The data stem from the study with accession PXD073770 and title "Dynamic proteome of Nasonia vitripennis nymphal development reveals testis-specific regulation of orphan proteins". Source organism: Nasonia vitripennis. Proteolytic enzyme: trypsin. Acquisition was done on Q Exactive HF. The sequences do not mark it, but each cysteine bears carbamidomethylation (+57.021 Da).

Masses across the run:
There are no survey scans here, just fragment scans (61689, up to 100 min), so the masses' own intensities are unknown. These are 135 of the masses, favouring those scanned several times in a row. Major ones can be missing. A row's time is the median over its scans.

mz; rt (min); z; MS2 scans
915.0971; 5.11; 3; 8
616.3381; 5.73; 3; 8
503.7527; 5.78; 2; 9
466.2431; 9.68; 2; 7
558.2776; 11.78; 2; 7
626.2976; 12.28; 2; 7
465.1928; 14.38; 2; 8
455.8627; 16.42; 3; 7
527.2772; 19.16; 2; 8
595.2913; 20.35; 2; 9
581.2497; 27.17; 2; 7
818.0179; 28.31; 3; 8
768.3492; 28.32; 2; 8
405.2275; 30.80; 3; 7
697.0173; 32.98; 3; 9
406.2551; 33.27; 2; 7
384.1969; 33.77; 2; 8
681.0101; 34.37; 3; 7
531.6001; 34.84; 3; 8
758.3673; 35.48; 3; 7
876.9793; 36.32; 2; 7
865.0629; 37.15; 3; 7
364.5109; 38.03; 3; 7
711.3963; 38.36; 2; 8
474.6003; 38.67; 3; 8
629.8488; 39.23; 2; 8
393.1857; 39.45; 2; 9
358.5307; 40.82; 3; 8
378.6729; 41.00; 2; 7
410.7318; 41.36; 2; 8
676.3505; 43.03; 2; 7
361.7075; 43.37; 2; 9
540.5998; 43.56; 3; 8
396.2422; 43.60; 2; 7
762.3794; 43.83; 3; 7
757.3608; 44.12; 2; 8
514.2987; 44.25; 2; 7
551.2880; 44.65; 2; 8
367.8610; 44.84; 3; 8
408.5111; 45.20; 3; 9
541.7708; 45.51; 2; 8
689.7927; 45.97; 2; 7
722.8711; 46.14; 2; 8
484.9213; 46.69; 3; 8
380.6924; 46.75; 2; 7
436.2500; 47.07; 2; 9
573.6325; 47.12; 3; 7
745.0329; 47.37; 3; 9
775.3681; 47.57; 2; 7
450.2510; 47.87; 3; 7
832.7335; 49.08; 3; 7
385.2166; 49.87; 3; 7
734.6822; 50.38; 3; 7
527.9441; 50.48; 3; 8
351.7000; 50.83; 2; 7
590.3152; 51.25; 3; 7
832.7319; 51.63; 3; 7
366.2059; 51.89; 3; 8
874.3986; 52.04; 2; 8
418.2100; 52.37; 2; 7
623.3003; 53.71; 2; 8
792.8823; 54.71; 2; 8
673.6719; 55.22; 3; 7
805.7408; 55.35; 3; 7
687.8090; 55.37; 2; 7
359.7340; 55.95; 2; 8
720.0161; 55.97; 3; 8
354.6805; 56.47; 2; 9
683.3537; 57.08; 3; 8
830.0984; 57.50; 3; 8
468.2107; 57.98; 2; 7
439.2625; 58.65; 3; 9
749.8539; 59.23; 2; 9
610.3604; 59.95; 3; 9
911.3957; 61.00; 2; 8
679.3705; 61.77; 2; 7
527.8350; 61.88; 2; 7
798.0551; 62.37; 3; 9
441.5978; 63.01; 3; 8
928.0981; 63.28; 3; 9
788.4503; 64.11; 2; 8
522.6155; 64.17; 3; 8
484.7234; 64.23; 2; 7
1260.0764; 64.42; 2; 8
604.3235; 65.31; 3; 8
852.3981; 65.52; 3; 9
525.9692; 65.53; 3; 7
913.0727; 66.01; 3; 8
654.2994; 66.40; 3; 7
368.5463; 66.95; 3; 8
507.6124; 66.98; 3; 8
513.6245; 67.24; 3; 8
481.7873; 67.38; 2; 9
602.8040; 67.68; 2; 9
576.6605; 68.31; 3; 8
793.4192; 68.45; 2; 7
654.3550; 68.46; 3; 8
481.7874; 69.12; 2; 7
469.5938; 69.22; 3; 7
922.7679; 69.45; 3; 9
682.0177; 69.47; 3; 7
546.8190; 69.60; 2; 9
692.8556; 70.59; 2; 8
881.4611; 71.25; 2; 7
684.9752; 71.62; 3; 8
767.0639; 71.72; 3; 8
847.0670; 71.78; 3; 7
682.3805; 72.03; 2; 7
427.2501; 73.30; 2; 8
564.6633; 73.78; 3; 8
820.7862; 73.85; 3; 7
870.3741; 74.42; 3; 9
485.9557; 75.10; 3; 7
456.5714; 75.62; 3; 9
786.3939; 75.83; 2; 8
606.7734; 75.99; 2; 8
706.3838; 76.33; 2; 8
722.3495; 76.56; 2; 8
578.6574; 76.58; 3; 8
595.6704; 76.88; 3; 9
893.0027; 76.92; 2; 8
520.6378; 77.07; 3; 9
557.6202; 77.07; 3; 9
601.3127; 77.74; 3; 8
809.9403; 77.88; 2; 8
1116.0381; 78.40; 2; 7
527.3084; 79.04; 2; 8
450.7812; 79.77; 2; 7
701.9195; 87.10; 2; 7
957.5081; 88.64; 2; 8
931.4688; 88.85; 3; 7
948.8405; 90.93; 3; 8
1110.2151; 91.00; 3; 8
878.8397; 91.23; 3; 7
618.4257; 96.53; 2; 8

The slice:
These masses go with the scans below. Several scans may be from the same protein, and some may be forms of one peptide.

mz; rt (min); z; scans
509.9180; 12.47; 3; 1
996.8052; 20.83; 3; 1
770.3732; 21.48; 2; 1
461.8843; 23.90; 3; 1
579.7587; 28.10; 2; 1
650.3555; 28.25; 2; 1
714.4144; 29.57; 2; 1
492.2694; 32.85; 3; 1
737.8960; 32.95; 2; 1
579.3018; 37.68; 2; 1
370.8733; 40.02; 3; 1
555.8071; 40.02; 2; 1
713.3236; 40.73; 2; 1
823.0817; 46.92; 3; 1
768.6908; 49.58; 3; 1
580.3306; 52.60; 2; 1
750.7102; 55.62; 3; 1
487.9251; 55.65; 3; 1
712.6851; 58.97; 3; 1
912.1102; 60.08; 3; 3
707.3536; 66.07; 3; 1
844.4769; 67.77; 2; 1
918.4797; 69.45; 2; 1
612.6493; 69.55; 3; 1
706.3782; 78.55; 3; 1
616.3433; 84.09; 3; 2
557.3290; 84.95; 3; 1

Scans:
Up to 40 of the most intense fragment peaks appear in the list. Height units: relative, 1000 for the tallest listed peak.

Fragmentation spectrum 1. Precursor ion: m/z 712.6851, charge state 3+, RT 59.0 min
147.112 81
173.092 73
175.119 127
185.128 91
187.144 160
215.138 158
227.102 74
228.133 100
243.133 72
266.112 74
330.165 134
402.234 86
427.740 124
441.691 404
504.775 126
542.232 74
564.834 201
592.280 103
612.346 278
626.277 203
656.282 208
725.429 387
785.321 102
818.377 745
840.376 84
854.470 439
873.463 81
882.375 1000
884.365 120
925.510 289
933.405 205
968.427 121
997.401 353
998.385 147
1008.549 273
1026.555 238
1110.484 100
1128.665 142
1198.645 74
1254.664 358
What it could be:
1) AIRDGVIEATLDPENGYM[Oxidation]R	firm
Peaks accounted for:
147.112 81 [n/a]
173.092 73 [internal AT]
175.119 127 [y1]
185.128 91 [b2]
187.144 160 [internal TL-CO]
215.138 158 [internal TL]
227.102 74 [internal PE]
228.133 100 [n/a]
243.133 72 [internal IE]
266.112 74 [n/a]
330.165 134 [internal TLD]
402.234 86 [n/a]
427.740 124 [b8++]
441.691 404 [y7++]
504.775 126 [b10-H2O++]
542.232 74 [y4]
564.834 201 [n/a]
592.280 103 [y5-CH4SO]
612.346 278 [b6]
626.277 203 [n/a]
656.282 208 [y5]
725.429 387 [b7]
785.321 102 [y6]
818.377 745 [y7-CH4SO]
840.376 84 [n/a]
854.470 439 [b8]
873.463 81 [n/a]
882.375 1000 [y7]
884.365 120 [n/a]
925.510 289 [b9]
933.405 205 [y8-CH4SO]
968.427 121 [n/a]
997.401 353 [y8]
998.385 147 [n/a]
1008.549 273 [b10-H2O]
1026.555 238 [b10]
1110.484 100 [y9]
1128.665 142 [n/a]
1198.645 74 [n/a]
1254.664 358 [b12]

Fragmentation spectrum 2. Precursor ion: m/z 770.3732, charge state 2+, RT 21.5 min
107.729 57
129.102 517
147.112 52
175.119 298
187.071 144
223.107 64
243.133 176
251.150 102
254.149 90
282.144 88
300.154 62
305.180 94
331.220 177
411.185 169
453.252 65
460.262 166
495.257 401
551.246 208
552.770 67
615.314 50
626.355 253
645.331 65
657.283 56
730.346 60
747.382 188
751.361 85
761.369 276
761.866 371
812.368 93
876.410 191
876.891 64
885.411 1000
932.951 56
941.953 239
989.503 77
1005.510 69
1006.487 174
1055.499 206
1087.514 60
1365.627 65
What it could be:
1) SYGKDLESAEERR	firm
Peaks accounted for:
107.729 57 [n/a]
129.102 517 [n/a]
147.112 52 [n/a]
175.119 298 [y1]
187.071 144 [n/a]
223.107 64 [a2]
243.133 176 [internal LE]
251.150 102 [n/a]
254.149 90 [n/a]
282.144 88 [n/a]
300.154 62 [n/a]
305.180 94 [n/a]
331.220 177 [y2]
411.185 169 [n/a]
453.252 65 [n/a]
460.262 166 [y3]
495.257 401 [y8++]
551.246 208 [b5]
552.770 67 [y9++]
615.314 50 [n/a]
626.355 253 [n/a]
645.331 65 [y11++]
657.283 56 [n/a]
730.346 60 [y6-NH3]
747.382 188 [y6]
751.361 85 [n/a]
761.369 276 [parent-H2O++]
761.866 371 [parent-NH3++]
812.368 93 [n/a]
876.410 191 [y7]
876.891 64 [n/a]
885.411 1000 [n/a]
932.951 56 [n/a]
941.953 239 [n/a]
989.503 77 [y8]
1005.510 69 [n/a]
1006.487 174 [n/a]
1055.499 206 [n/a]
1087.514 60 [y9-NH3]
1365.627 65 [b12]

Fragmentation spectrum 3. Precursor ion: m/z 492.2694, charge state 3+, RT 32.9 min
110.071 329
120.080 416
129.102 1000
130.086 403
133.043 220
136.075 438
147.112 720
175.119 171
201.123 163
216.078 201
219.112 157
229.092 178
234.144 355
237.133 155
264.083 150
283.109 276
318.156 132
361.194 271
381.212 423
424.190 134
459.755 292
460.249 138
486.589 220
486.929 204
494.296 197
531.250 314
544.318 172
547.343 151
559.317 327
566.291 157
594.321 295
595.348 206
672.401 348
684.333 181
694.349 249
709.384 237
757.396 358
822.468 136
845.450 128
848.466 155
What it could be:
1) QKVHCLNTLFSK	good
Peaks accounted for:
110.071 329 [H immonium]
120.080 416 [b2-H2O++]
129.102 1000 [y1-H2O]
130.086 403 [y1-NH3]
133.043 220 [C(cam) immonium]
136.075 438 [n/a]
147.112 720 [y1]
175.119 171 [n/a]
201.123 163 [n/a]
216.078 201 [n/a]
219.112 157 [n/a]
229.092 178 [n/a]
234.144 355 [y2]
237.133 155 [n/a]
264.083 150 [n/a]
283.109 276 [n/a]
318.156 132 [b5-H2O++]
361.194 271 [n/a]
381.212 423 [y3]
424.190 134 [n/a]
459.755 292 [n/a]
460.249 138 [n/a]
486.589 220 [parent-NH3+++]
486.929 204 [n/a]
494.296 197 [y4]
531.250 314 [n/a]
544.318 172 [n/a]
547.343 151 [n/a]
559.317 327 [n/a]
566.291 157 [n/a]
594.321 295 [n/a]
595.348 206 [y5]
672.401 348 [n/a]
684.333 181 [n/a]
694.349 249 [n/a]
709.384 237 [y6]
757.396 358 [n/a]
822.468 136 [y7]
845.450 128 [n/a]
848.466 155 [n/a]

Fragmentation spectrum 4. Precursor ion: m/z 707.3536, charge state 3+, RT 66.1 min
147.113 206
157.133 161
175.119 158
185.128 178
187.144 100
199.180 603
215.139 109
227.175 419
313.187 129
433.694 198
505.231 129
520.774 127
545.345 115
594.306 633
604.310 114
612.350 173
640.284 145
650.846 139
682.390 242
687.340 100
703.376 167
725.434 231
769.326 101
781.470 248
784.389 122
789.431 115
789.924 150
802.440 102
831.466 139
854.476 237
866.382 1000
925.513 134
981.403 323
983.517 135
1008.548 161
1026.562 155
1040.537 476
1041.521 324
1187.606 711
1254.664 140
Against scan 1, this peptide measures about 15.99 Da lighter. Shared peaks include that scan's b2, b6, b7, b8, b9, b10, b12 and y1. Shifted by that mass, divided by the ion's charge: scan 1's y5 to 640.284, y6 to 769.326, y7 to 866.382, y7++ to 433.694, y8 to 981.403.
What it could be:
1) AIRDGVIEATLDPENGYMR	firm
Peaks accounted for:
147.113 206 [n/a]
157.133 161 [a2]
175.119 158 [y1]
185.128 178 [b2]
187.144 100 [n/a]
199.180 603 [n/a]
215.139 109 [n/a]
227.175 419 [n/a]
313.187 129 [n/a]
433.694 198 [y7++]
505.231 129 [n/a]
520.774 127 [n/a]
545.345 115 [n/a]
594.306 633 [n/a]
604.310 114 [n/a]
612.350 173 [b6]
640.284 145 [y5]
650.846 139 [n/a]
682.390 242 [n/a]
687.340 100 [n/a]
703.376 167 [n/a]
725.434 231 [b7]
769.326 101 [y6]
781.470 248 [n/a]
784.389 122 [n/a]
789.431 115 [n/a]
789.924 150 [n/a]
802.440 102 [n/a]
831.466 139 [n/a]
854.476 237 [b8]
866.382 1000 [y7]
925.513 134 [b9]
981.403 323 [y8]
983.517 135 [n/a]
1008.548 161 [b10-H2O]
1026.562 155 [b10]
1040.537 476 [n/a]
1041.521 324 [n/a]
1187.606 711 [n/a]
1254.664 140 [b12]
Further peaks fit a co-eluting peptide: LLFGDSVHGDLLK, charge 2, m/z 707.39; its peaks: y1 147.113, b2 227.175, y6 682.390, y9 983.517, y10 1040.537, y11 1187.606

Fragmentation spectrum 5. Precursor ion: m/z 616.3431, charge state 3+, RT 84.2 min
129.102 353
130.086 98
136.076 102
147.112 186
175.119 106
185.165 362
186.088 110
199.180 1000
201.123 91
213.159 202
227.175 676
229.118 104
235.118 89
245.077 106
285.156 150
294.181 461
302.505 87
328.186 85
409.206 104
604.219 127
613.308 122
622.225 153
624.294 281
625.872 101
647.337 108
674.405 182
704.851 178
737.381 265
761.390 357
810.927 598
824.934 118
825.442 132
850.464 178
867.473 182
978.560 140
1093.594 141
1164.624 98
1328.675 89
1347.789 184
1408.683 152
What it could be:
1) ILVLDEADKLLSQDFK	firm
Peaks accounted for:
129.102 353 [y1-H2O]
130.086 98 [y1-NH3]
136.076 102 [n/a]
147.112 186 [y1]
175.119 106 [n/a]
185.165 362 [internal LV-CO]
186.088 110 [n/a]
199.180 1000 [a2]
201.123 91 [internal LS]
213.159 202 [internal LV]
227.175 676 [b2]
229.118 104 [internal LD]
235.118 89 [n/a]
245.077 106 [internal DE]
285.156 150 [n/a]
294.181 461 [y2]
302.505 87 [n/a]
328.186 85 [internal VLD]
409.206 104 [y3]
604.219 127 [n/a]
613.308 122 [n/a]
622.225 153 [n/a]
624.294 281 [y5]
625.872 101 [n/a]
647.337 108 [y11++]
674.405 182 [n/a]
704.851 178 [y12++]
737.381 265 [y6]
761.390 357 [y13++]
810.927 598 [y14++]
824.934 118 [n/a]
825.442 132 [n/a]
850.464 178 [y7]
867.473 182 [y15++]
978.560 140 [y8]
1093.594 141 [y9]
1164.624 98 [y10]
1328.675 89 [n/a]
1347.789 184 [n/a]
1408.683 152 [y12]

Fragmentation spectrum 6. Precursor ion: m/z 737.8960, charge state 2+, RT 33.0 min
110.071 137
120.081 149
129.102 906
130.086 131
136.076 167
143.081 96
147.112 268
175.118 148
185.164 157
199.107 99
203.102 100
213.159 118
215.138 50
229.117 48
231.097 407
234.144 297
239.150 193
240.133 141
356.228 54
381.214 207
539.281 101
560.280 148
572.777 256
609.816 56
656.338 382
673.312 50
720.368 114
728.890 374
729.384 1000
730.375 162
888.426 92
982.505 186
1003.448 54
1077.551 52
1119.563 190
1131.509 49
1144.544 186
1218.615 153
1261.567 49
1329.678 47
Same neutral mass as scan 3, at another charge and at about the same time. Shared peaks include that scan's y1, y2 and y3.
What it could be:
1) QKVHCLNTLFSK	firm
Peaks accounted for:
110.071 137 [H immonium]
120.081 149 [F immonium]
129.102 906 [y1-H2O]
130.086 131 [y1-NH3]
136.076 167 [n/a]
143.081 96 [n/a]
147.112 268 [y1]
175.118 148 [n/a]
185.164 157 [n/a]
199.107 99 [n/a]
203.102 100 [n/a]
213.159 118 [n/a]
215.138 50 [internal TL]
229.117 48 [n/a]
231.097 407 [n/a]
234.144 297 [y2]
239.150 193 [b2-H2O]
240.133 141 [b2-NH3]
356.228 54 [b3]
381.214 207 [y3]
539.281 101 [b9-NH3++]
560.280 148 [y9++]
572.777 256 [n/a]
609.816 56 [y10++]
656.338 382 [b11-NH3++]
673.312 50 [n/a]
720.368 114 [n/a]
728.890 374 [parent-H2O++]
729.384 1000 [parent-NH3++]
730.375 162 [n/a]
888.426 92 [n/a]
982.505 186 [y8]
1003.448 54 [n/a]
1077.551 52 [b9-NH3]
1119.563 190 [y9]
1131.509 49 [n/a]
1144.544 186 [n/a]
1218.615 153 [y10]
1261.567 49 [n/a]
1329.678 47 [y11-NH3]

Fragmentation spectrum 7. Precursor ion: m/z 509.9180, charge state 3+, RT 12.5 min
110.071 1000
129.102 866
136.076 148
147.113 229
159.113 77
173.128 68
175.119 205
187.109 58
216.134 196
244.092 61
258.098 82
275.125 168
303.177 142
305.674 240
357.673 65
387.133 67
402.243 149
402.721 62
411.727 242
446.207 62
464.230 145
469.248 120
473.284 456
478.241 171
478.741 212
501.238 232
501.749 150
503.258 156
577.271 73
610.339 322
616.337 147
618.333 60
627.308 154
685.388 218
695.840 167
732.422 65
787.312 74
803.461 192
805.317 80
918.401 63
What it could be:
1) HHNEAESLHAVQR	firm
Peaks accounted for:
110.071 1000 [H immonium]
129.102 866 [n/a]
136.076 148 [n/a]
147.113 229 [n/a]
159.113 77 [n/a]
173.128 68 [n/a]
175.119 205 [y1]
187.109 58 [n/a]
216.134 196 [n/a]
244.092 61 [internal NE]
258.098 82 [n/a]
275.125 168 [b2]
303.177 142 [y2]
305.674 240 [y5++]
357.673 65 [n/a]
387.133 67 [n/a]
402.243 149 [y3]
402.721 62 [n/a]
411.727 242 [n/a]
446.207 62 [n/a]
464.230 145 [y12+++]
469.248 120 [n/a]
473.284 456 [y4]
478.241 171 [n/a]
478.741 212 [n/a]
501.238 232 [n/a]
501.749 150 [n/a]
503.258 156 [n/a]
577.271 73 [n/a]
610.339 322 [y5]
616.337 147 [n/a]
618.333 60 [n/a]
627.308 154 [y11++]
685.388 218 [n/a]
695.840 167 [y12++]
732.422 65 [n/a]
787.312 74 [b7-H2O]
803.461 192 [n/a]
805.317 80 [b7]
918.401 63 [b8]

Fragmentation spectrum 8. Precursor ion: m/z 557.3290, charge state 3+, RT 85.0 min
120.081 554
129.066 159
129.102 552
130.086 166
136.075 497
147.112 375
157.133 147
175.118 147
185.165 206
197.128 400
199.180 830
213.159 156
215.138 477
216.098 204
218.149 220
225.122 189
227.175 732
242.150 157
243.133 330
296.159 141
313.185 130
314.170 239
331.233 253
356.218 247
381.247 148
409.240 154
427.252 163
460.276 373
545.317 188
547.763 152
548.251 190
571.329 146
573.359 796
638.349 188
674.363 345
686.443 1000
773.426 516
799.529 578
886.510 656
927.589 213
What it could be:
1) ELALQTSQILIELAK	firm
Peaks accounted for:
120.081 554 [n/a]
129.066 159 [n/a]
129.102 552 [y1-H2O]
130.086 166 [y1-NH3]
136.075 497 [n/a]
147.112 375 [y1]
157.133 147 [n/a]
175.118 147 [n/a]
185.165 206 [n/a]
197.128 400 [n/a]
199.180 830 [internal IL-CO]
213.159 156 [n/a]
215.138 477 [a2]
216.098 204 [internal SQ]
218.149 220 [y2]
225.122 189 [b2-H2O]
227.175 732 [internal IL]
242.150 157 [internal LQ]
243.133 330 [b2]
296.159 141 [b3-H2O]
313.185 130 [internal ALQ]
314.170 239 [b3]
331.233 253 [y3]
356.218 247 [internal LIE]
381.247 148 [n/a]
409.240 154 [b4-H2O]
427.252 163 [b4]
460.276 373 [y4]
545.317 188 [n/a]
547.763 152 [n/a]
548.251 190 [n/a]
571.329 146 [n/a]
573.359 796 [y5]
638.349 188 [b6-H2O]
674.363 345 [n/a]
686.443 1000 [y6]
773.426 516 [n/a]
799.529 578 [y7]
886.510 656 [n/a]
927.589 213 [y8]

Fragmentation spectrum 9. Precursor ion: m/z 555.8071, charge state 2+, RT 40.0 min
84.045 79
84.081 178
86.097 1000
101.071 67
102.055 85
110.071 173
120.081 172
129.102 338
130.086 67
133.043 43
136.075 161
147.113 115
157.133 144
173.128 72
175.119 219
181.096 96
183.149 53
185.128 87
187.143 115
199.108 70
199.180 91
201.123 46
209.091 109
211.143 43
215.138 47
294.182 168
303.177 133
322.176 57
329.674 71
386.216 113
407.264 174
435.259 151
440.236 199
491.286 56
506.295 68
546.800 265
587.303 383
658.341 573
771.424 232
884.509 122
What it could be:
1) EPLLAFHQR	firm
Peaks accounted for:
84.045 79 [E-H2O immonium]
84.081 178 [n/a]
86.097 1000 [L/I immonium]
101.071 67 [Q immonium]
102.055 85 [a1]
110.071 173 [H immonium]
120.081 172 [F immonium]
129.102 338 [n/a]
130.086 67 [n/a]
133.043 43 [n/a]
136.075 161 [n/a]
147.113 115 [n/a]
157.133 144 [internal LA-CO]
173.128 72 [n/a]
175.119 219 [y1]
181.096 96 [n/a]
183.149 53 [internal PL-CO]
185.128 87 [internal LA]
187.143 115 [n/a]
199.108 70 [a2]
199.180 91 [n/a]
201.123 46 [n/a]
209.091 109 [b2-H2O]
211.143 43 [internal PL]
215.138 47 [n/a]
294.182 168 [n/a]
303.177 133 [y2]
322.176 57 [b3-H2O]
329.674 71 [y5++]
386.216 113 [y6++]
407.264 174 [n/a]
435.259 151 [b4-H2O]
440.236 199 [y3]
491.286 56 [y8++]
506.295 68 [b5-H2O]
546.800 265 [parent-H2O++]
587.303 383 [y4]
658.341 573 [y5]
771.424 232 [y6]
884.509 122 [y7]

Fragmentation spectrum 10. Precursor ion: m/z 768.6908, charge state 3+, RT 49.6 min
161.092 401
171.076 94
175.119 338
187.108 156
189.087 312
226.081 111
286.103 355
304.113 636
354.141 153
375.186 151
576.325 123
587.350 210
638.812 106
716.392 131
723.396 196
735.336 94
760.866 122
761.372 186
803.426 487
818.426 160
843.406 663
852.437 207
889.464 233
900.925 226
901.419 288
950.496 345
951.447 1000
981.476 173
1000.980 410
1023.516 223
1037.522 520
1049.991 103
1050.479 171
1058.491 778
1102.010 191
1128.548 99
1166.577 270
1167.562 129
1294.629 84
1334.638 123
What it could be:
1) TSDVTDTRGNEFEEFCLKR	firm
Peaks accounted for:
161.092 401 [a2]
171.076 94 [b2-H2O]
175.119 338 [y1]
187.108 156 [n/a]
189.087 312 [b2]
226.081 111 [n/a]
286.103 355 [b3-H2O]
304.113 636 [b3]
354.141 153 [n/a]
375.186 151 [n/a]
576.325 123 [y4]
587.350 210 [n/a]
638.812 106 [n/a]
716.392 131 [n/a]
723.396 196 [y5]
735.336 94 [n/a]
760.866 122 [n/a]
761.372 186 [n/a]
803.426 487 [n/a]
818.426 160 [n/a]
843.406 663 [y13++]
852.437 207 [y6]
889.464 233 [n/a]
900.925 226 [y14++]
901.419 288 [n/a]
950.496 345 [n/a]
951.447 1000 [y15++]
981.476 173 [y7]
1000.980 410 [y16++]
1023.516 223 [n/a]
1037.522 520 [n/a]
1049.991 103 [n/a]
1050.479 171 [n/a]
1058.491 778 [y17++]
1102.010 191 [y18++]
1128.548 99 [y8]
1166.577 270 [n/a]
1167.562 129 [n/a]
1294.629 84 [n/a]
1334.638 123 [n/a]

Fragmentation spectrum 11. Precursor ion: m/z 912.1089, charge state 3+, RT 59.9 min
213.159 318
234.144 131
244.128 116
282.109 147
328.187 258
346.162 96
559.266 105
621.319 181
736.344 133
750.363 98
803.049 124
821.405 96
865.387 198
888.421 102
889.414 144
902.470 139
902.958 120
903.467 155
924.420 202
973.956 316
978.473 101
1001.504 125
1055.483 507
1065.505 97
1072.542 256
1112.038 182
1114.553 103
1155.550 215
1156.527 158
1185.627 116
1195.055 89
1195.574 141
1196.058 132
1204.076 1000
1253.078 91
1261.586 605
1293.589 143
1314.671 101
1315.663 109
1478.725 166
What it could be:
1) VIDPSLYVARPDDNNSLEDSSNVSK	firm
Peaks accounted for:
213.159 318 [b2]
234.144 131 [y2]
244.128 116 [n/a]
282.109 147 [n/a]
328.187 258 [b3]
346.162 96 [n/a]
559.266 105 [n/a]
621.319 181 [y6]
736.344 133 [y7]
750.363 98 [n/a]
803.049 124 [y22+++]
821.405 96 [n/a]
865.387 198 [y8]
888.421 102 [n/a]
889.414 144 [n/a]
902.470 139 [n/a]
902.958 120 [n/a]
903.467 155 [n/a]
924.420 202 [y17++]
973.956 316 [y18++]
978.473 101 [y9]
1001.504 125 [n/a]
1055.483 507 [y19++]
1065.505 97 [y10]
1072.542 256 [n/a]
1112.038 182 [y20++]
1114.553 103 [n/a]
1155.550 215 [y21++]
1156.527 158 [n/a]
1185.627 116 [n/a]
1195.055 89 [y22-H2O++]
1195.574 141 [n/a]
1196.058 132 [n/a]
1204.076 1000 [y22++]
1253.078 91 [y23-NH3++]
1261.586 605 [y23++]
1293.589 143 [y12]
1314.671 101 [n/a]
1315.663 109 [n/a]
1478.725 166 [n/a]

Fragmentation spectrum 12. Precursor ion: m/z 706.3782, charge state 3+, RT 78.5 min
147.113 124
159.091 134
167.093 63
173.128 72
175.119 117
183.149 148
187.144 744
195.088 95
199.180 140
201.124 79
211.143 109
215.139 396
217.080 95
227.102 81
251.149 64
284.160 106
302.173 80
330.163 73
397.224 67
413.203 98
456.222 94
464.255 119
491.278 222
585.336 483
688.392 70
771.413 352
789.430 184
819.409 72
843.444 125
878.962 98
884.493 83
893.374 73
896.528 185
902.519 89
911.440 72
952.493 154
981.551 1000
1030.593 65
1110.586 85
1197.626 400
What it could be:
1) HLRDPYEINLMEELTLK selected as M+3	speculative
Peaks accounted for:
147.113 124 [y1]
159.091 134 [n/a]
167.093 63 [n/a]
173.128 72 [n/a]
175.119 117 [n/a]
183.149 148 [n/a]
187.144 744 [n/a]
195.088 95 [n/a]
199.180 140 [n/a]
201.124 79 [n/a]
211.143 109 [n/a]
215.139 396 [n/a]
217.080 95 [n/a]
227.102 81 [n/a]
251.149 64 [b2]
284.160 106 [n/a]
302.173 80 [n/a]
330.163 73 [n/a]
397.224 67 [n/a]
413.203 98 [n/a]
456.222 94 [b7++]
464.255 119 [n/a]
491.278 222 [n/a]
585.336 483 [n/a]
688.392 70 [n/a]
771.413 352 [n/a]
789.430 184 [n/a]
819.409 72 [n/a]
843.444 125 [n/a]
878.962 98 [n/a]
884.493 83 [n/a]
893.374 73 [n/a]
896.528 185 [n/a]
902.519 89 [n/a]
911.440 72 [b7]
952.493 154 [n/a]
981.551 1000 [n/a]
1030.593 65 [n/a]
1110.586 85 [n/a]
1197.626 400 [n/a]

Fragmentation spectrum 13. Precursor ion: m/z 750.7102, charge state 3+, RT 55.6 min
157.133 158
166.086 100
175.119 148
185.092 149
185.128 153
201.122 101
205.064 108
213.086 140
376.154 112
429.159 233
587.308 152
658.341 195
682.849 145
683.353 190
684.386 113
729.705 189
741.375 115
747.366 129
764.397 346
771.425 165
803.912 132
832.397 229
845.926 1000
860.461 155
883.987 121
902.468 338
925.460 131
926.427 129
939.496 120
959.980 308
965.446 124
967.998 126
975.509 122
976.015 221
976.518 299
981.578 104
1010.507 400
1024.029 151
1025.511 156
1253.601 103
Compared with scan 9, the neutral mass is about 1139.51 Da heavier. Recurring here: scan 9's y1, y4, y5 and y6.
What it could be:
1) ETTDIYCTREPLLAFHQR	good
Peaks accounted for:
157.133 158 [internal LA-CO]
166.086 100 [n/a]
175.119 148 [y1]
185.092 149 [n/a]
185.128 153 [internal LA]
201.122 101 [n/a]
205.064 108 [n/a]
213.086 140 [b2-H2O]
376.154 112 [n/a]
429.159 233 [b4-H2O]
587.308 152 [y4]
658.341 195 [y5]
682.849 145 [n/a]
683.353 190 [n/a]
684.386 113 [y11++]
729.705 189 [n/a]
741.375 115 [n/a]
747.366 129 [n/a]
764.397 346 [y12++]
771.425 165 [y6]
803.912 132 [n/a]
832.397 229 [b14++]
845.926 1000 [y13++]
860.461 155 [n/a]
883.987 121 [n/a]
902.468 338 [y14++]
925.460 131 [n/a]
926.427 129 [n/a]
939.496 120 [n/a]
959.980 308 [y15++]
965.446 124 [n/a]
967.998 126 [n/a]
975.509 122 [n/a]
976.015 221 [n/a]
976.518 299 [n/a]
981.578 104 [n/a]
1010.507 400 [y16++]
1024.029 151 [n/a]
1025.511 156 [n/a]
1253.601 103 [n/a]

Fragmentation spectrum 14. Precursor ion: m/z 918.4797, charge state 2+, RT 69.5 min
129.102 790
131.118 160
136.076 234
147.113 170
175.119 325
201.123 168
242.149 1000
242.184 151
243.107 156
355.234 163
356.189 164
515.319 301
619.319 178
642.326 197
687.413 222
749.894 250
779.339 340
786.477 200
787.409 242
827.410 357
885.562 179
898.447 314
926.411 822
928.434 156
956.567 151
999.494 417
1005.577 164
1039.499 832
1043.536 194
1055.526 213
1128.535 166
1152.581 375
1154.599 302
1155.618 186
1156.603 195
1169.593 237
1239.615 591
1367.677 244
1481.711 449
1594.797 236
What it could be:
1) LQINQSIIFCNTTQR	firm
Peaks accounted for:
129.102 790 [n/a]
131.118 160 [n/a]
136.076 234 [n/a]
147.113 170 [n/a]
175.119 325 [y1]
201.123 168 [internal SI]
242.149 1000 [b2]
242.184 151 [n/a]
243.107 156 [internal NQ]
355.234 163 [b3]
356.189 164 [n/a]
515.319 301 [n/a]
619.319 178 [y5]
642.326 197 [n/a]
687.413 222 [n/a]
749.894 250 [n/a]
779.339 340 [y6]
786.477 200 [n/a]
787.409 242 [n/a]
827.410 357 [n/a]
885.562 179 [n/a]
898.447 314 [n/a]
926.411 822 [y7]
928.434 156 [n/a]
956.567 151 [n/a]
999.494 417 [n/a]
1005.577 164 [n/a]
1039.499 832 [y8]
1043.536 194 [n/a]
1055.526 213 [n/a]
1128.535 166 [n/a]
1152.581 375 [y9]
1154.599 302 [n/a]
1155.618 186 [n/a]
1156.603 195 [n/a]
1169.593 237 [n/a]
1239.615 591 [y10]
1367.677 244 [y11]
1481.711 449 [y12]
1594.797 236 [y13]

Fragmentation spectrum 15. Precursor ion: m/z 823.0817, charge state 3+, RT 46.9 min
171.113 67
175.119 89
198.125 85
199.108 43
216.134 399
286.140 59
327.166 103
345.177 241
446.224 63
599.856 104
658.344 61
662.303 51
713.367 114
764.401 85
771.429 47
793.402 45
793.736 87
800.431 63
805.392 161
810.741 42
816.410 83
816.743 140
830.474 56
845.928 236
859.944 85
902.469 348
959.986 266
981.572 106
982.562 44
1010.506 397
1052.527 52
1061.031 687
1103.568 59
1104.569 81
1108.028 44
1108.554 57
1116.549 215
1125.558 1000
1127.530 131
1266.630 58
What it could be:
1) SKETTDIYCTREPLLAFHQR selected as M+2	firm
Peaks accounted for:
171.113 67 [n/a]
175.119 89 [y1]
198.125 85 [b2-H2O]
199.108 43 [b2-NH3]
216.134 399 [b2]
286.140 59 [n/a]
327.166 103 [b3-H2O]
345.177 241 [b3]
446.224 63 [b4]
599.856 104 [n/a]
658.344 61 [y5]
662.303 51 [b6]
713.367 114 [n/a]
764.401 85 [y12++]
771.429 47 [y6]
793.402 45 [y19+++]
793.736 87 [y19+++ isotope]
800.431 63 [n/a]
805.392 161 [n/a]
810.741 42 [n/a]
816.410 83 [parent-H2O+++]
816.743 140 [parent-NH3+++]
830.474 56 [n/a]
845.928 236 [y13++]
859.944 85 [n/a]
902.469 348 [y14++]
959.986 266 [y15++]
981.572 106 [y8]
982.562 44 [n/a]
1010.506 397 [y16++]
1052.527 52 [y17-NH3++]
1061.031 687 [y17++]
1103.568 59 [n/a]
1104.569 81 [n/a]
1108.028 44 [n/a]
1108.554 57 [n/a]
1116.549 215 [y18-H2O++]
1125.558 1000 [y18++]
1127.530 131 [n/a]
1266.630 58 [n/a]

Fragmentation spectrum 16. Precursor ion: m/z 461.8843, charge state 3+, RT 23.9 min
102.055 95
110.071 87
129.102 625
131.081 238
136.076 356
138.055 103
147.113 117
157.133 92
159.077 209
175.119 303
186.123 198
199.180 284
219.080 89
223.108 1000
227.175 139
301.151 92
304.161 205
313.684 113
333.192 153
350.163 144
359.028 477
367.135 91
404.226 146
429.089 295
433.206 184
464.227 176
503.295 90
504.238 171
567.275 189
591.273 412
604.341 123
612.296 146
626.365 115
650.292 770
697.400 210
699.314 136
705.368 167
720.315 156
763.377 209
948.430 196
Relative to scan 2, this peptide measures about 156.10 Da lighter. Shared peaks include that scan's y1. Shifted by that mass, divided by the ion's charge: scan 2's y3 to 304.161 (y2 here), y6 to 591.273 (y5 here), y7 to 720.315 (y6 here), y11++ to 567.275 (y10++ here).
What it could be:
1) SYGKDLESAEER	firm
Peaks accounted for:
102.055 95 [E immonium]
110.071 87 [n/a]
129.102 625 [n/a]
131.081 238 [n/a]
136.076 356 [Y immonium]
138.055 103 [n/a]
147.113 117 [n/a]
157.133 92 [n/a]
159.077 209 [n/a]
175.119 303 [y1]
186.123 198 [n/a]
199.180 284 [n/a]
219.080 89 [n/a]
223.108 1000 [a2]
227.175 139 [n/a]
301.151 92 [internal GKD]
304.161 205 [y2]
313.684 113 [n/a]
333.192 153 [n/a]
350.163 144 [n/a]
359.028 477 [n/a]
367.135 91 [n/a]
404.226 146 [n/a]
429.089 295 [n/a]
433.206 184 [y3]
464.227 176 [n/a]
503.295 90 [n/a]
504.238 171 [y4]
567.275 189 [y10++]
591.273 412 [y5]
604.341 123 [n/a]
612.296 146 [n/a]
626.365 115 [n/a]
650.292 770 [n/a]
697.400 210 [n/a]
699.314 136 [n/a]
705.368 167 [n/a]
720.315 156 [y6]
763.377 209 [n/a]
948.430 196 [y8]
Further peaks fit a co-eluting peptide: KPVGDDVATVTQR, charge 3, m/z 462.58; its peaks: y3 404.226, y4 503.295, y5 604.341, b6 612.296

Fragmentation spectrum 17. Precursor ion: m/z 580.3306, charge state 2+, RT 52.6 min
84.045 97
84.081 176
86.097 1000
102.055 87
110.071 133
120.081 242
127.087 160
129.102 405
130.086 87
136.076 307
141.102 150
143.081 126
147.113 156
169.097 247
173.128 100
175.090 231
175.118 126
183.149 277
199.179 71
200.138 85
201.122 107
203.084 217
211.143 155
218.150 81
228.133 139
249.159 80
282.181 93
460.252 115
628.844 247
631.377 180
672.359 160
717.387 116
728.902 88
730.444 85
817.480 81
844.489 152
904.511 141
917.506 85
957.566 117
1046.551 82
What it could be:
1) AMLNVSQVVAK	firm
Peaks accounted for:
84.045 97 [Q-NH3 immonium]
84.081 176 [K-NH3 immonium]
86.097 1000 [L/I immonium]
102.055 87 [n/a]
110.071 133 [n/a]
120.081 242 [n/a]
127.087 160 [n/a]
129.102 405 [y1-H2O]
130.086 87 [y1-NH3]
136.076 307 [n/a]
141.102 150 [n/a]
143.081 126 [n/a]
147.113 156 [y1]
169.097 247 [n/a]
173.128 100 [n/a]
175.090 231 [a2]
175.118 126 [n/a]
183.149 277 [n/a]
199.179 71 [n/a]
200.138 85 [y2-H2O]
201.122 107 [y2-NH3]
203.084 217 [b2]
211.143 155 [n/a]
218.150 81 [y2]
228.133 139 [n/a]
249.159 80 [n/a]
282.181 93 [n/a]
460.252 115 [n/a]
628.844 247 [n/a]
631.377 180 [y6]
672.359 160 [n/a]
717.387 116 [n/a]
728.902 88 [n/a]
730.444 85 [y7]
817.480 81 [n/a]
844.489 152 [y8]
904.511 141 [n/a]
917.506 85 [n/a]
957.566 117 [y9]
1046.551 82 [n/a]
Further peaks fit a co-eluting peptide: APILSPIETVEKPTSR, charge 3, m/z 580.00; its peaks: b2 169.097, y1 175.118, b3 282.181, y4 460.252, y6 717.387, y8 917.506, y9 1046.551

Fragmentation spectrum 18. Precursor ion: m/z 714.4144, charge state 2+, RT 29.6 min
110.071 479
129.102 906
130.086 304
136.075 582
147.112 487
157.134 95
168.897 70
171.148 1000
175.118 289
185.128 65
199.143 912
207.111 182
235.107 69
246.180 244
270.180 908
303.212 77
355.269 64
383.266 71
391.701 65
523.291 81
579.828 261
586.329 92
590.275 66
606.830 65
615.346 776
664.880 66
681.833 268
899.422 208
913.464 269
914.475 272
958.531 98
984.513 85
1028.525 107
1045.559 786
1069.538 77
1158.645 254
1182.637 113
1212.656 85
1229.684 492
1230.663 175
What it could be:
1) VVALSNNKENLVK	firm
Peaks accounted for:
110.071 479 [n/a]
129.102 906 [y1-H2O]
130.086 304 [y1-NH3]
136.075 582 [n/a]
147.112 487 [y1]
157.134 95 [internal AL-CO]
168.897 70 [n/a]
171.148 1000 [a2]
175.118 289 [n/a]
185.128 65 [internal AL]
199.143 912 [b2]
207.111 182 [n/a]
235.107 69 [n/a]
246.180 244 [y2]
270.180 908 [b3]
303.212 77 [n/a]
355.269 64 [a4]
383.266 71 [b4]
391.701 65 [n/a]
523.291 81 [y9++]
579.828 261 [y10++]
586.329 92 [n/a]
590.275 66 [n/a]
606.830 65 [y11-NH3++]
615.346 776 [y11++]
664.880 66 [y12++]
681.833 268 [n/a]
899.422 208 [n/a]
913.464 269 [n/a]
914.475 272 [n/a]
958.531 98 [y8]
984.513 85 [n/a]
1028.525 107 [y9-NH3]
1045.559 786 [y9]
1069.538 77 [n/a]
1158.645 254 [y10]
1182.637 113 [b11]
1212.656 85 [y11-NH3]
1229.684 492 [y11]
1230.663 175 [n/a]

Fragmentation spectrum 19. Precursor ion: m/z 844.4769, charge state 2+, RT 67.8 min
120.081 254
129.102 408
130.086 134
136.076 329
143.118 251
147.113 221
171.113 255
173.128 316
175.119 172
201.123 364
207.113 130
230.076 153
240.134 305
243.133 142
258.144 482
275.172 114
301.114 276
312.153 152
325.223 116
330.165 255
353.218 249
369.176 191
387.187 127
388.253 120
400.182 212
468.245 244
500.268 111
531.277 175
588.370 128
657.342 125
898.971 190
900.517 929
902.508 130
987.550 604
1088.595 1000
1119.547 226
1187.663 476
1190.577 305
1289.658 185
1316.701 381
What it could be:
1) GISIEVTSPSQSLLQK selected as M+1	good
Peaks accounted for:
120.081 254 [n/a]
129.102 408 [y1-H2O]
130.086 134 [y1-NH3]
136.076 329 [n/a]
143.118 251 [a2]
147.113 221 [y1]
171.113 255 [b2]
173.128 316 [internal IS-CO]
175.119 172 [n/a]
201.123 364 [internal IS]
207.113 130 [n/a]
230.076 153 [n/a]
240.134 305 [b3-H2O]
243.133 142 [internal IE]
258.144 482 [b3]
275.172 114 [y2]
301.114 276 [n/a]
312.153 152 [internal SIE-H2O]
325.223 116 [n/a]
330.165 255 [internal SIE]
353.218 249 [b4-H2O]
369.176 191 [n/a]
387.187 127 [n/a]
388.253 120 [y3]
400.182 212 [internal SPSQ]
468.245 244 [n/a]
500.268 111 [b5]
531.277 175 [n/a]
588.370 128 [y5]
657.342 125 [n/a]
898.971 190 [n/a]
900.517 929 [y8]
902.508 130 [n/a]
987.550 604 [y9]
1088.595 1000 [y10]
1119.547 226 [n/a]
1187.663 476 [y11]
1190.577 305 [n/a]
1289.658 185 [n/a]
1316.701 381 [y12]

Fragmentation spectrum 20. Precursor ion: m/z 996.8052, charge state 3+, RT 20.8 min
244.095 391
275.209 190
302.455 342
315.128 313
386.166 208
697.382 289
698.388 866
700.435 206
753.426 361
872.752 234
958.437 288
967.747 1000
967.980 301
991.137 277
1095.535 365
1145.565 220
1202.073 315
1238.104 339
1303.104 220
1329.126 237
What it could be: no reliable match

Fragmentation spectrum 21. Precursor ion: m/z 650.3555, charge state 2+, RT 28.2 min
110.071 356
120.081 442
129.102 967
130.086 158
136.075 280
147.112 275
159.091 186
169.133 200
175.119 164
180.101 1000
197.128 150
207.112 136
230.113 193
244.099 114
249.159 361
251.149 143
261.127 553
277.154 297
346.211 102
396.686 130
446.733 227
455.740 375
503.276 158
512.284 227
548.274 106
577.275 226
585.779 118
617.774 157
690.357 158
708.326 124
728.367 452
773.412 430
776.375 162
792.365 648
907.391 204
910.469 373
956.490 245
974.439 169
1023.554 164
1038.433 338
What it could be:
1) YIIHTQVGSGPK	good
Peaks accounted for:
110.071 356 [H immonium]
120.081 442 [n/a]
129.102 967 [y1-H2O]
130.086 158 [y1-NH3]
136.075 280 [Y immonium]
147.112 275 [y1]
159.091 186 [n/a]
169.133 200 [n/a]
175.119 164 [n/a]
180.101 1000 [n/a]
197.128 150 [n/a]
207.112 136 [n/a]
230.113 193 [n/a]
244.099 114 [n/a]
249.159 361 [a2]
251.149 143 [n/a]
261.127 553 [n/a]
277.154 297 [b2]
346.211 102 [n/a]
396.686 130 [n/a]
446.733 227 [y9-H2O++]
455.740 375 [y9++]
503.276 158 [y10-H2O++]
512.284 227 [y10++]
548.274 106 [n/a]
577.275 226 [n/a]
585.779 118 [n/a]
617.774 157 [n/a]
690.357 158 [n/a]
708.326 124 [n/a]
728.367 452 [n/a]
773.412 430 [y8]
776.375 162 [n/a]
792.365 648 [n/a]
907.391 204 [n/a]
910.469 373 [y9]
956.490 245 [n/a]
974.439 169 [n/a]
1023.554 164 [y10]
1038.433 338 [n/a]
Further peaks fit a co-eluting peptide: LM[Oxidation]MDPM[Oxidation]TGTNR, charge 2, m/z 649.78; its peaks: y1 175.119, b2 261.127, y5 548.274, y7 792.365, y8 907.391, y9 1038.433

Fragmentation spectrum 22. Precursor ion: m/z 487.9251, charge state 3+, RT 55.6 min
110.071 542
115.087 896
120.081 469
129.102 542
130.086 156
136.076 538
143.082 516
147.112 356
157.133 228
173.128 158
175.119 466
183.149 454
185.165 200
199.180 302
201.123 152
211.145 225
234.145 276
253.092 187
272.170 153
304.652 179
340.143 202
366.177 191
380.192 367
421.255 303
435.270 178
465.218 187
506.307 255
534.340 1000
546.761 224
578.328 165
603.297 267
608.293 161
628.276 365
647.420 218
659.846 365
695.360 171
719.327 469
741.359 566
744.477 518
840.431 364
What it could be:
1) AALLDHVIYCASK selected as M+1	firm
Peaks accounted for:
110.071 542 [H immonium]
115.087 896 [a2]
120.081 469 [n/a]
129.102 542 [y1-H2O]
130.086 156 [y1-NH3]
136.076 538 [Y immonium]
143.082 516 [b2]
147.112 356 [y1]
157.133 228 [n/a]
173.128 158 [n/a]
175.119 466 [n/a]
183.149 454 [n/a]
185.165 200 [n/a]
199.180 302 [n/a]
201.123 152 [n/a]
211.145 225 [n/a]
234.145 276 [y2]
253.092 187 [internal DH]
272.170 153 [n/a]
304.652 179 [n/a]
340.143 202 [n/a]
366.177 191 [internal LDH]
380.192 367 [n/a]
421.255 303 [n/a]
435.270 178 [n/a]
465.218 187 [y4]
506.307 255 [n/a]
534.340 1000 [n/a]
546.761 224 [y9++]
578.328 165 [n/a]
603.297 267 [y10++]
608.293 161 [n/a]
628.276 365 [y5]
647.420 218 [n/a]
659.846 365 [y11++]
695.360 171 [y12++]
719.327 469 [n/a]
741.359 566 [y6]
744.477 518 [n/a]
840.431 364 [y7]

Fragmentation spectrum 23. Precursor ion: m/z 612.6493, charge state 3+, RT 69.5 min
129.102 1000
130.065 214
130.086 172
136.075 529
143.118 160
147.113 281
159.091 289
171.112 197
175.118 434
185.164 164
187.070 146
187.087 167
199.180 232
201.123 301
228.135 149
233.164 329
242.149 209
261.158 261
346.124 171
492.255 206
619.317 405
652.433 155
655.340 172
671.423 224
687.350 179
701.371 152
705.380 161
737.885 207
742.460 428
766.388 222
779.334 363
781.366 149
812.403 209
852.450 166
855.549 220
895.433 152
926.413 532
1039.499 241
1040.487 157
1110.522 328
The same neutral mass as scan 14, at another charge and at about the same time. Shared peaks include scan 14's b2, y1, y5, y7 and y8.
What it could be:
1) LQINQSIIFCNTTQR	good
Peaks accounted for:
129.102 1000 [n/a]
130.065 214 [n/a]
130.086 172 [n/a]
136.075 529 [n/a]
143.118 160 [n/a]
147.113 281 [n/a]
159.091 289 [n/a]
171.112 197 [n/a]
175.118 434 [y1]
185.164 164 [n/a]
187.070 146 [n/a]
187.087 167 [n/a]
199.180 232 [n/a]
201.123 301 [n/a]
228.135 149 [n/a]
233.164 329 [n/a]
242.149 209 [b2]
261.158 261 [n/a]
346.124 171 [n/a]
492.255 206 [n/a]
619.317 405 [y5]
652.433 155 [n/a]
655.340 172 [n/a]
671.423 224 [n/a]
687.350 179 [n/a]
701.371 152 [n/a]
705.380 161 [n/a]
737.885 207 [n/a]
742.460 428 [n/a]
766.388 222 [n/a]
779.334 363 [n/a]
781.366 149 [n/a]
812.403 209 [n/a]
852.450 166 [n/a]
855.549 220 [n/a]
895.433 152 [n/a]
926.413 532 [y7]
1039.499 241 [y8]
1040.487 157 [n/a]
1110.522 328 [n/a]

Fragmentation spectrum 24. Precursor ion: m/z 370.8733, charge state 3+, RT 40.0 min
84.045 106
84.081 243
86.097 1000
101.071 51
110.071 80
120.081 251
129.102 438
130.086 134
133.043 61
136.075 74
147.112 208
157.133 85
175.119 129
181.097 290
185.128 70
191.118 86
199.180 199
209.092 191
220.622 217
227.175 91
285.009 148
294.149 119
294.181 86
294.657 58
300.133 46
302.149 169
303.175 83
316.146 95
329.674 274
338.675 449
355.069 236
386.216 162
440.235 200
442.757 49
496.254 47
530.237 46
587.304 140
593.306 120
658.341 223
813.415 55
Same neutral mass as scan 9, at another charge and at about the same time. Shared peaks include scan 9's y1, y2, y3, y4, y5, y5++ and y6++.
What it could be:
1) EPLLAFHQR	firm
Peaks accounted for:
84.045 106 [E-H2O immonium]
84.081 243 [n/a]
86.097 1000 [L/I immonium]
101.071 51 [Q immonium]
110.071 80 [H immonium]
120.081 251 [F immonium]
129.102 438 [n/a]
130.086 134 [n/a]
133.043 61 [n/a]
136.075 74 [n/a]
147.112 208 [n/a]
157.133 85 [internal LA-CO]
175.119 129 [y1]
181.097 290 [n/a]
185.128 70 [internal LA]
191.118 86 [n/a]
199.180 199 [internal LL-CO]
209.092 191 [b2-H2O]
220.622 217 [y3++]
227.175 91 [internal LL]
285.009 148 [n/a]
294.149 119 [n/a]
294.181 86 [n/a]
294.657 58 [n/a]
300.133 46 [n/a]
302.149 169 [n/a]
303.175 83 [y2]
316.146 95 [n/a]
329.674 274 [y5++]
338.675 449 [n/a]
355.069 236 [n/a]
386.216 162 [y6++]
440.235 200 [y3]
442.757 49 [y7++]
496.254 47 [n/a]
530.237 46 [n/a]
587.304 140 [y4]
593.306 120 [n/a]
658.341 223 [y5]
813.415 55 [n/a]

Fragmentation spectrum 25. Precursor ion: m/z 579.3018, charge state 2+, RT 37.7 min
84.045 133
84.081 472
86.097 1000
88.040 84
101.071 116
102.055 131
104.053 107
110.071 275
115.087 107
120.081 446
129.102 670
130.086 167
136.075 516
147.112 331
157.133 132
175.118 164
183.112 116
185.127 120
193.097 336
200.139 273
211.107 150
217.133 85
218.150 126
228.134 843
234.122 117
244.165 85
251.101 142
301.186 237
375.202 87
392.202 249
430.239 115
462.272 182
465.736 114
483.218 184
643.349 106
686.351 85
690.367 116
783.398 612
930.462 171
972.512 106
What it could be:
1) INFPEQQPGK	firm
Peaks accounted for:
84.045 133 [E-H2O immonium]
84.081 472 [K-NH3 immonium]
86.097 1000 [L/I immonium]
88.040 84 [n/a]
101.071 116 [Q immonium]
102.055 131 [E immonium]
104.053 107 [n/a]
110.071 275 [n/a]
115.087 107 [n/a]
120.081 446 [F immonium]
129.102 670 [y1-H2O]
130.086 167 [y1-NH3]
136.075 516 [n/a]
147.112 331 [y1]
157.133 132 [n/a]
175.118 164 [n/a]
183.112 116 [n/a]
185.127 120 [n/a]
193.097 336 [n/a]
200.139 273 [a2]
211.107 150 [b2-NH3]
217.133 85 [n/a]
218.150 126 [n/a]
228.134 843 [b2]
234.122 117 [n/a]
244.165 85 [n/a]
251.101 142 [n/a]
301.186 237 [y3]
375.202 87 [b3]
392.202 249 [y7++]
430.239 115 [n/a]
462.272 182 [n/a]
465.736 114 [y8++]
483.218 184 [internal PEQQ]
643.349 106 [n/a]
686.351 85 [y6]
690.367 116 [n/a]
783.398 612 [y7]
930.462 171 [y8]
972.512 106 [n/a]

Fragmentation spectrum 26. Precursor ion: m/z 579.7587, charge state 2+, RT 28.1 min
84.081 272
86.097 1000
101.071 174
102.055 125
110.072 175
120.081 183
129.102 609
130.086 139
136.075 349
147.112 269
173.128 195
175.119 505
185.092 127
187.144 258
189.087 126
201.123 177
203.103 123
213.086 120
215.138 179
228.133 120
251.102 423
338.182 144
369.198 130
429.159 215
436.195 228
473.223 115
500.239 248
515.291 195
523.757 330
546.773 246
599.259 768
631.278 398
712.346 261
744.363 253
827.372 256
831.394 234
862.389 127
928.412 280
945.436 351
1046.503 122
What it could be:
1) ETTDIYCTR	firm
Peaks accounted for:
84.081 272 [n/a]
86.097 1000 [L/I immonium]
101.071 174 [n/a]
102.055 125 [a1]
110.072 175 [n/a]
120.081 183 [n/a]
129.102 609 [n/a]
130.086 139 [n/a]
136.075 349 [Y immonium]
147.112 269 [n/a]
173.128 195 [n/a]
175.119 505 [y1]
185.092 127 [n/a]
187.144 258 [n/a]
189.087 126 [n/a]
201.123 177 [n/a]
203.103 123 [a2]
213.086 120 [b2-H2O]
215.138 179 [n/a]
228.133 120 [n/a]
251.102 423 [n/a]
338.182 144 [n/a]
369.198 130 [n/a]
429.159 215 [b4-H2O]
436.195 228 [y3]
473.223 115 [n/a]
500.239 248 [n/a]
515.291 195 [n/a]
523.757 330 [n/a]
546.773 246 [n/a]
599.259 768 [y4]
631.278 398 [n/a]
712.346 261 [y5]
744.363 253 [n/a]
827.372 256 [y6]
831.394 234 [n/a]
862.389 127 [n/a]
928.412 280 [y7]
945.436 351 [n/a]
1046.503 122 [n/a]

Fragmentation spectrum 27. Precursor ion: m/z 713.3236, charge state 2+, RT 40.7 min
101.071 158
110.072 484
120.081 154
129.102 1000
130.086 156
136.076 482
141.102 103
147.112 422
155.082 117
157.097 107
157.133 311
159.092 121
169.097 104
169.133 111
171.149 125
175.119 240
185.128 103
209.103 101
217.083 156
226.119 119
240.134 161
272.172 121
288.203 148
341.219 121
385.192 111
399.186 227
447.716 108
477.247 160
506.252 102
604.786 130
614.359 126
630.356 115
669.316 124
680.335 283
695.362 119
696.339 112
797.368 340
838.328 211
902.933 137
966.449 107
What it could be:
1) TDLEKMDDSGWK selected as M+1	good
Peaks accounted for:
101.071 158 [n/a]
110.072 484 [n/a]
120.081 154 [n/a]
129.102 1000 [y1-H2O]
130.086 156 [y1-NH3]
136.076 482 [n/a]
141.102 103 [n/a]
147.112 422 [y1]
155.082 117 [n/a]
157.097 107 [n/a]
157.133 311 [n/a]
159.092 121 [W immonium]
169.097 104 [n/a]
169.133 111 [n/a]
171.149 125 [n/a]
175.119 240 [n/a]
185.128 103 [n/a]
209.103 101 [n/a]
217.083 156 [b2]
226.119 119 [n/a]
240.134 161 [n/a]
272.172 121 [n/a]
288.203 148 [n/a]
341.219 121 [n/a]
385.192 111 [n/a]
399.186 227 [n/a]
447.716 108 [n/a]
477.247 160 [y4]
506.252 102 [n/a]
604.786 130 [y10++]
614.359 126 [n/a]
630.356 115 [n/a]
669.316 124 [n/a]
680.335 283 [n/a]
695.362 119 [n/a]
696.339 112 [n/a]
797.368 340 [n/a]
838.328 211 [y7]
902.933 137 [n/a]
966.449 107 [y8]

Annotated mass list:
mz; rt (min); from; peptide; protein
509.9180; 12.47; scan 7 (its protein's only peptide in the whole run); HHNEAESLHAVQR; Ankyrin repeat domain-containing protein 12 (A0A7M7Q231) (rests on one peptide)
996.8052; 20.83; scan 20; not assigned; -
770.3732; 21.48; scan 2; SYGKDLESAEERR; PCI domain-containing protein (A0A7M7G7B9)
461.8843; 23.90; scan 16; SYGKDLESAEER; PCI domain-containing protein (A0A7M7G7B9)
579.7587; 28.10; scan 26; ETTDIYCTR; PCI domain-containing protein (A0A7M7G7B9)
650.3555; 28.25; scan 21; YIIHTQVGSGPK; Diphosphomevalonate decarboxylase (A0A7M7PV99)
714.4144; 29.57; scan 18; VVALSNNKENLVK; L-xylulose reductase (A0A7M7IRU3)
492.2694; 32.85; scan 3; QKVHCLNTLFSK; RNA helicase (A0A7M7TBZ7)
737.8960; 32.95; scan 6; QKVHCLNTLFSK; RNA helicase (A0A7M7TBZ7)
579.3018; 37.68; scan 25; INFPEQQPGK; Diphosphomevalonate decarboxylase (A0A7M7PV99)
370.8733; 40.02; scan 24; EPLLAFHQR; PCI domain-containing protein (A0A7M7G7B9)
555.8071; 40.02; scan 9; EPLLAFHQR; PCI domain-containing protein (A0A7M7G7B9)
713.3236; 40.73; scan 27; TDLEKMDDSGWK selected as M+1; RNA helicase (A0A7M7TBZ7)
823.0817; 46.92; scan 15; SKETTDIYCTREPLLAFHQR selected as M+2; PCI domain-containing protein (A0A7M7G7B9)
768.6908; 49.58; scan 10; TSDVTDTRGNEFEEFCLKR; RNA helicase (A0A7M7TBZ7)
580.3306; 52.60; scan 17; AMLNVSQVVAK; L-xylulose reductase (A0A7M7IRU3)
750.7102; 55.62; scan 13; ETTDIYCTREPLLAFHQR; PCI domain-containing protein (A0A7M7G7B9)
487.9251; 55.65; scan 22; AALLDHVIYCASK selected as M+1; L-xylulose reductase (A0A7M7IRU3)
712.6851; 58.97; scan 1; AIRDGVIEATLDPENGYM[Oxidation]R; PCI domain-containing protein (A0A7M7G7B9)
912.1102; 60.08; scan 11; VIDPSLYVARPDDNNSLEDSSNVSK; RNA helicase (A0A7M7TBZ7)
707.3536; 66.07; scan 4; AIRDGVIEATLDPENGYMR; PCI domain-containing protein (A0A7M7G7B9)
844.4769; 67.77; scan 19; GISIEVTSPSQSLLQK selected as M+1; Diphosphomevalonate decarboxylase (A0A7M7PV99)
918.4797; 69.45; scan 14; LQINQSIIFCNTTQR; RNA helicase (A0A7M7TBZ7)
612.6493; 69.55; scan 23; LQINQSIIFCNTTQR; RNA helicase (A0A7M7TBZ7)
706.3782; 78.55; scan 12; HLRDPYEINLMEELTLK selected as M+3 (only a guess); RNA helicase (A0A7M7TBZ7), if the peptide is right
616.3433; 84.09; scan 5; ILVLDEADKLLSQDFK; RNA helicase (A0A7M7TBZ7)
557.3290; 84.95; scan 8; ELALQTSQILIELAK; RNA helicase (A0A7M7TBZ7)

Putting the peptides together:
- Scans 1, 2, 4, 9, 13, 15, 16, 24 and 26: 7 peptides of PCI domain-containing protein (100114055, A0A7M7G7B9). These scans cover residues 404-442 and 463-475 of its 497 residues.
- Scans 3, 5, 6, 8, 10, 11, 14, 23 and 27: 7 peptides of RNA helicase (100119050, A0A7M7TBZ7). These scans cover residues 21-32, 46-64, 134-148, 200-215, 278-304 and 421-445 of its 445 residues. Scan 12 may belong here too.
- Scans 17, 18 and 22: 3 peptides of L-xylulose reductase (107980890, A0A7M7IRU3). These scans cover residues 34-46, 110-120 and 141-153 of its 244 residues.
- Scans 19, 21 and 25: 3 peptides of Diphosphomevalonate decarboxylase (100116409, A0A7M7PV99). These scans cover residues 340-365 and 368-379 of its 390 residues.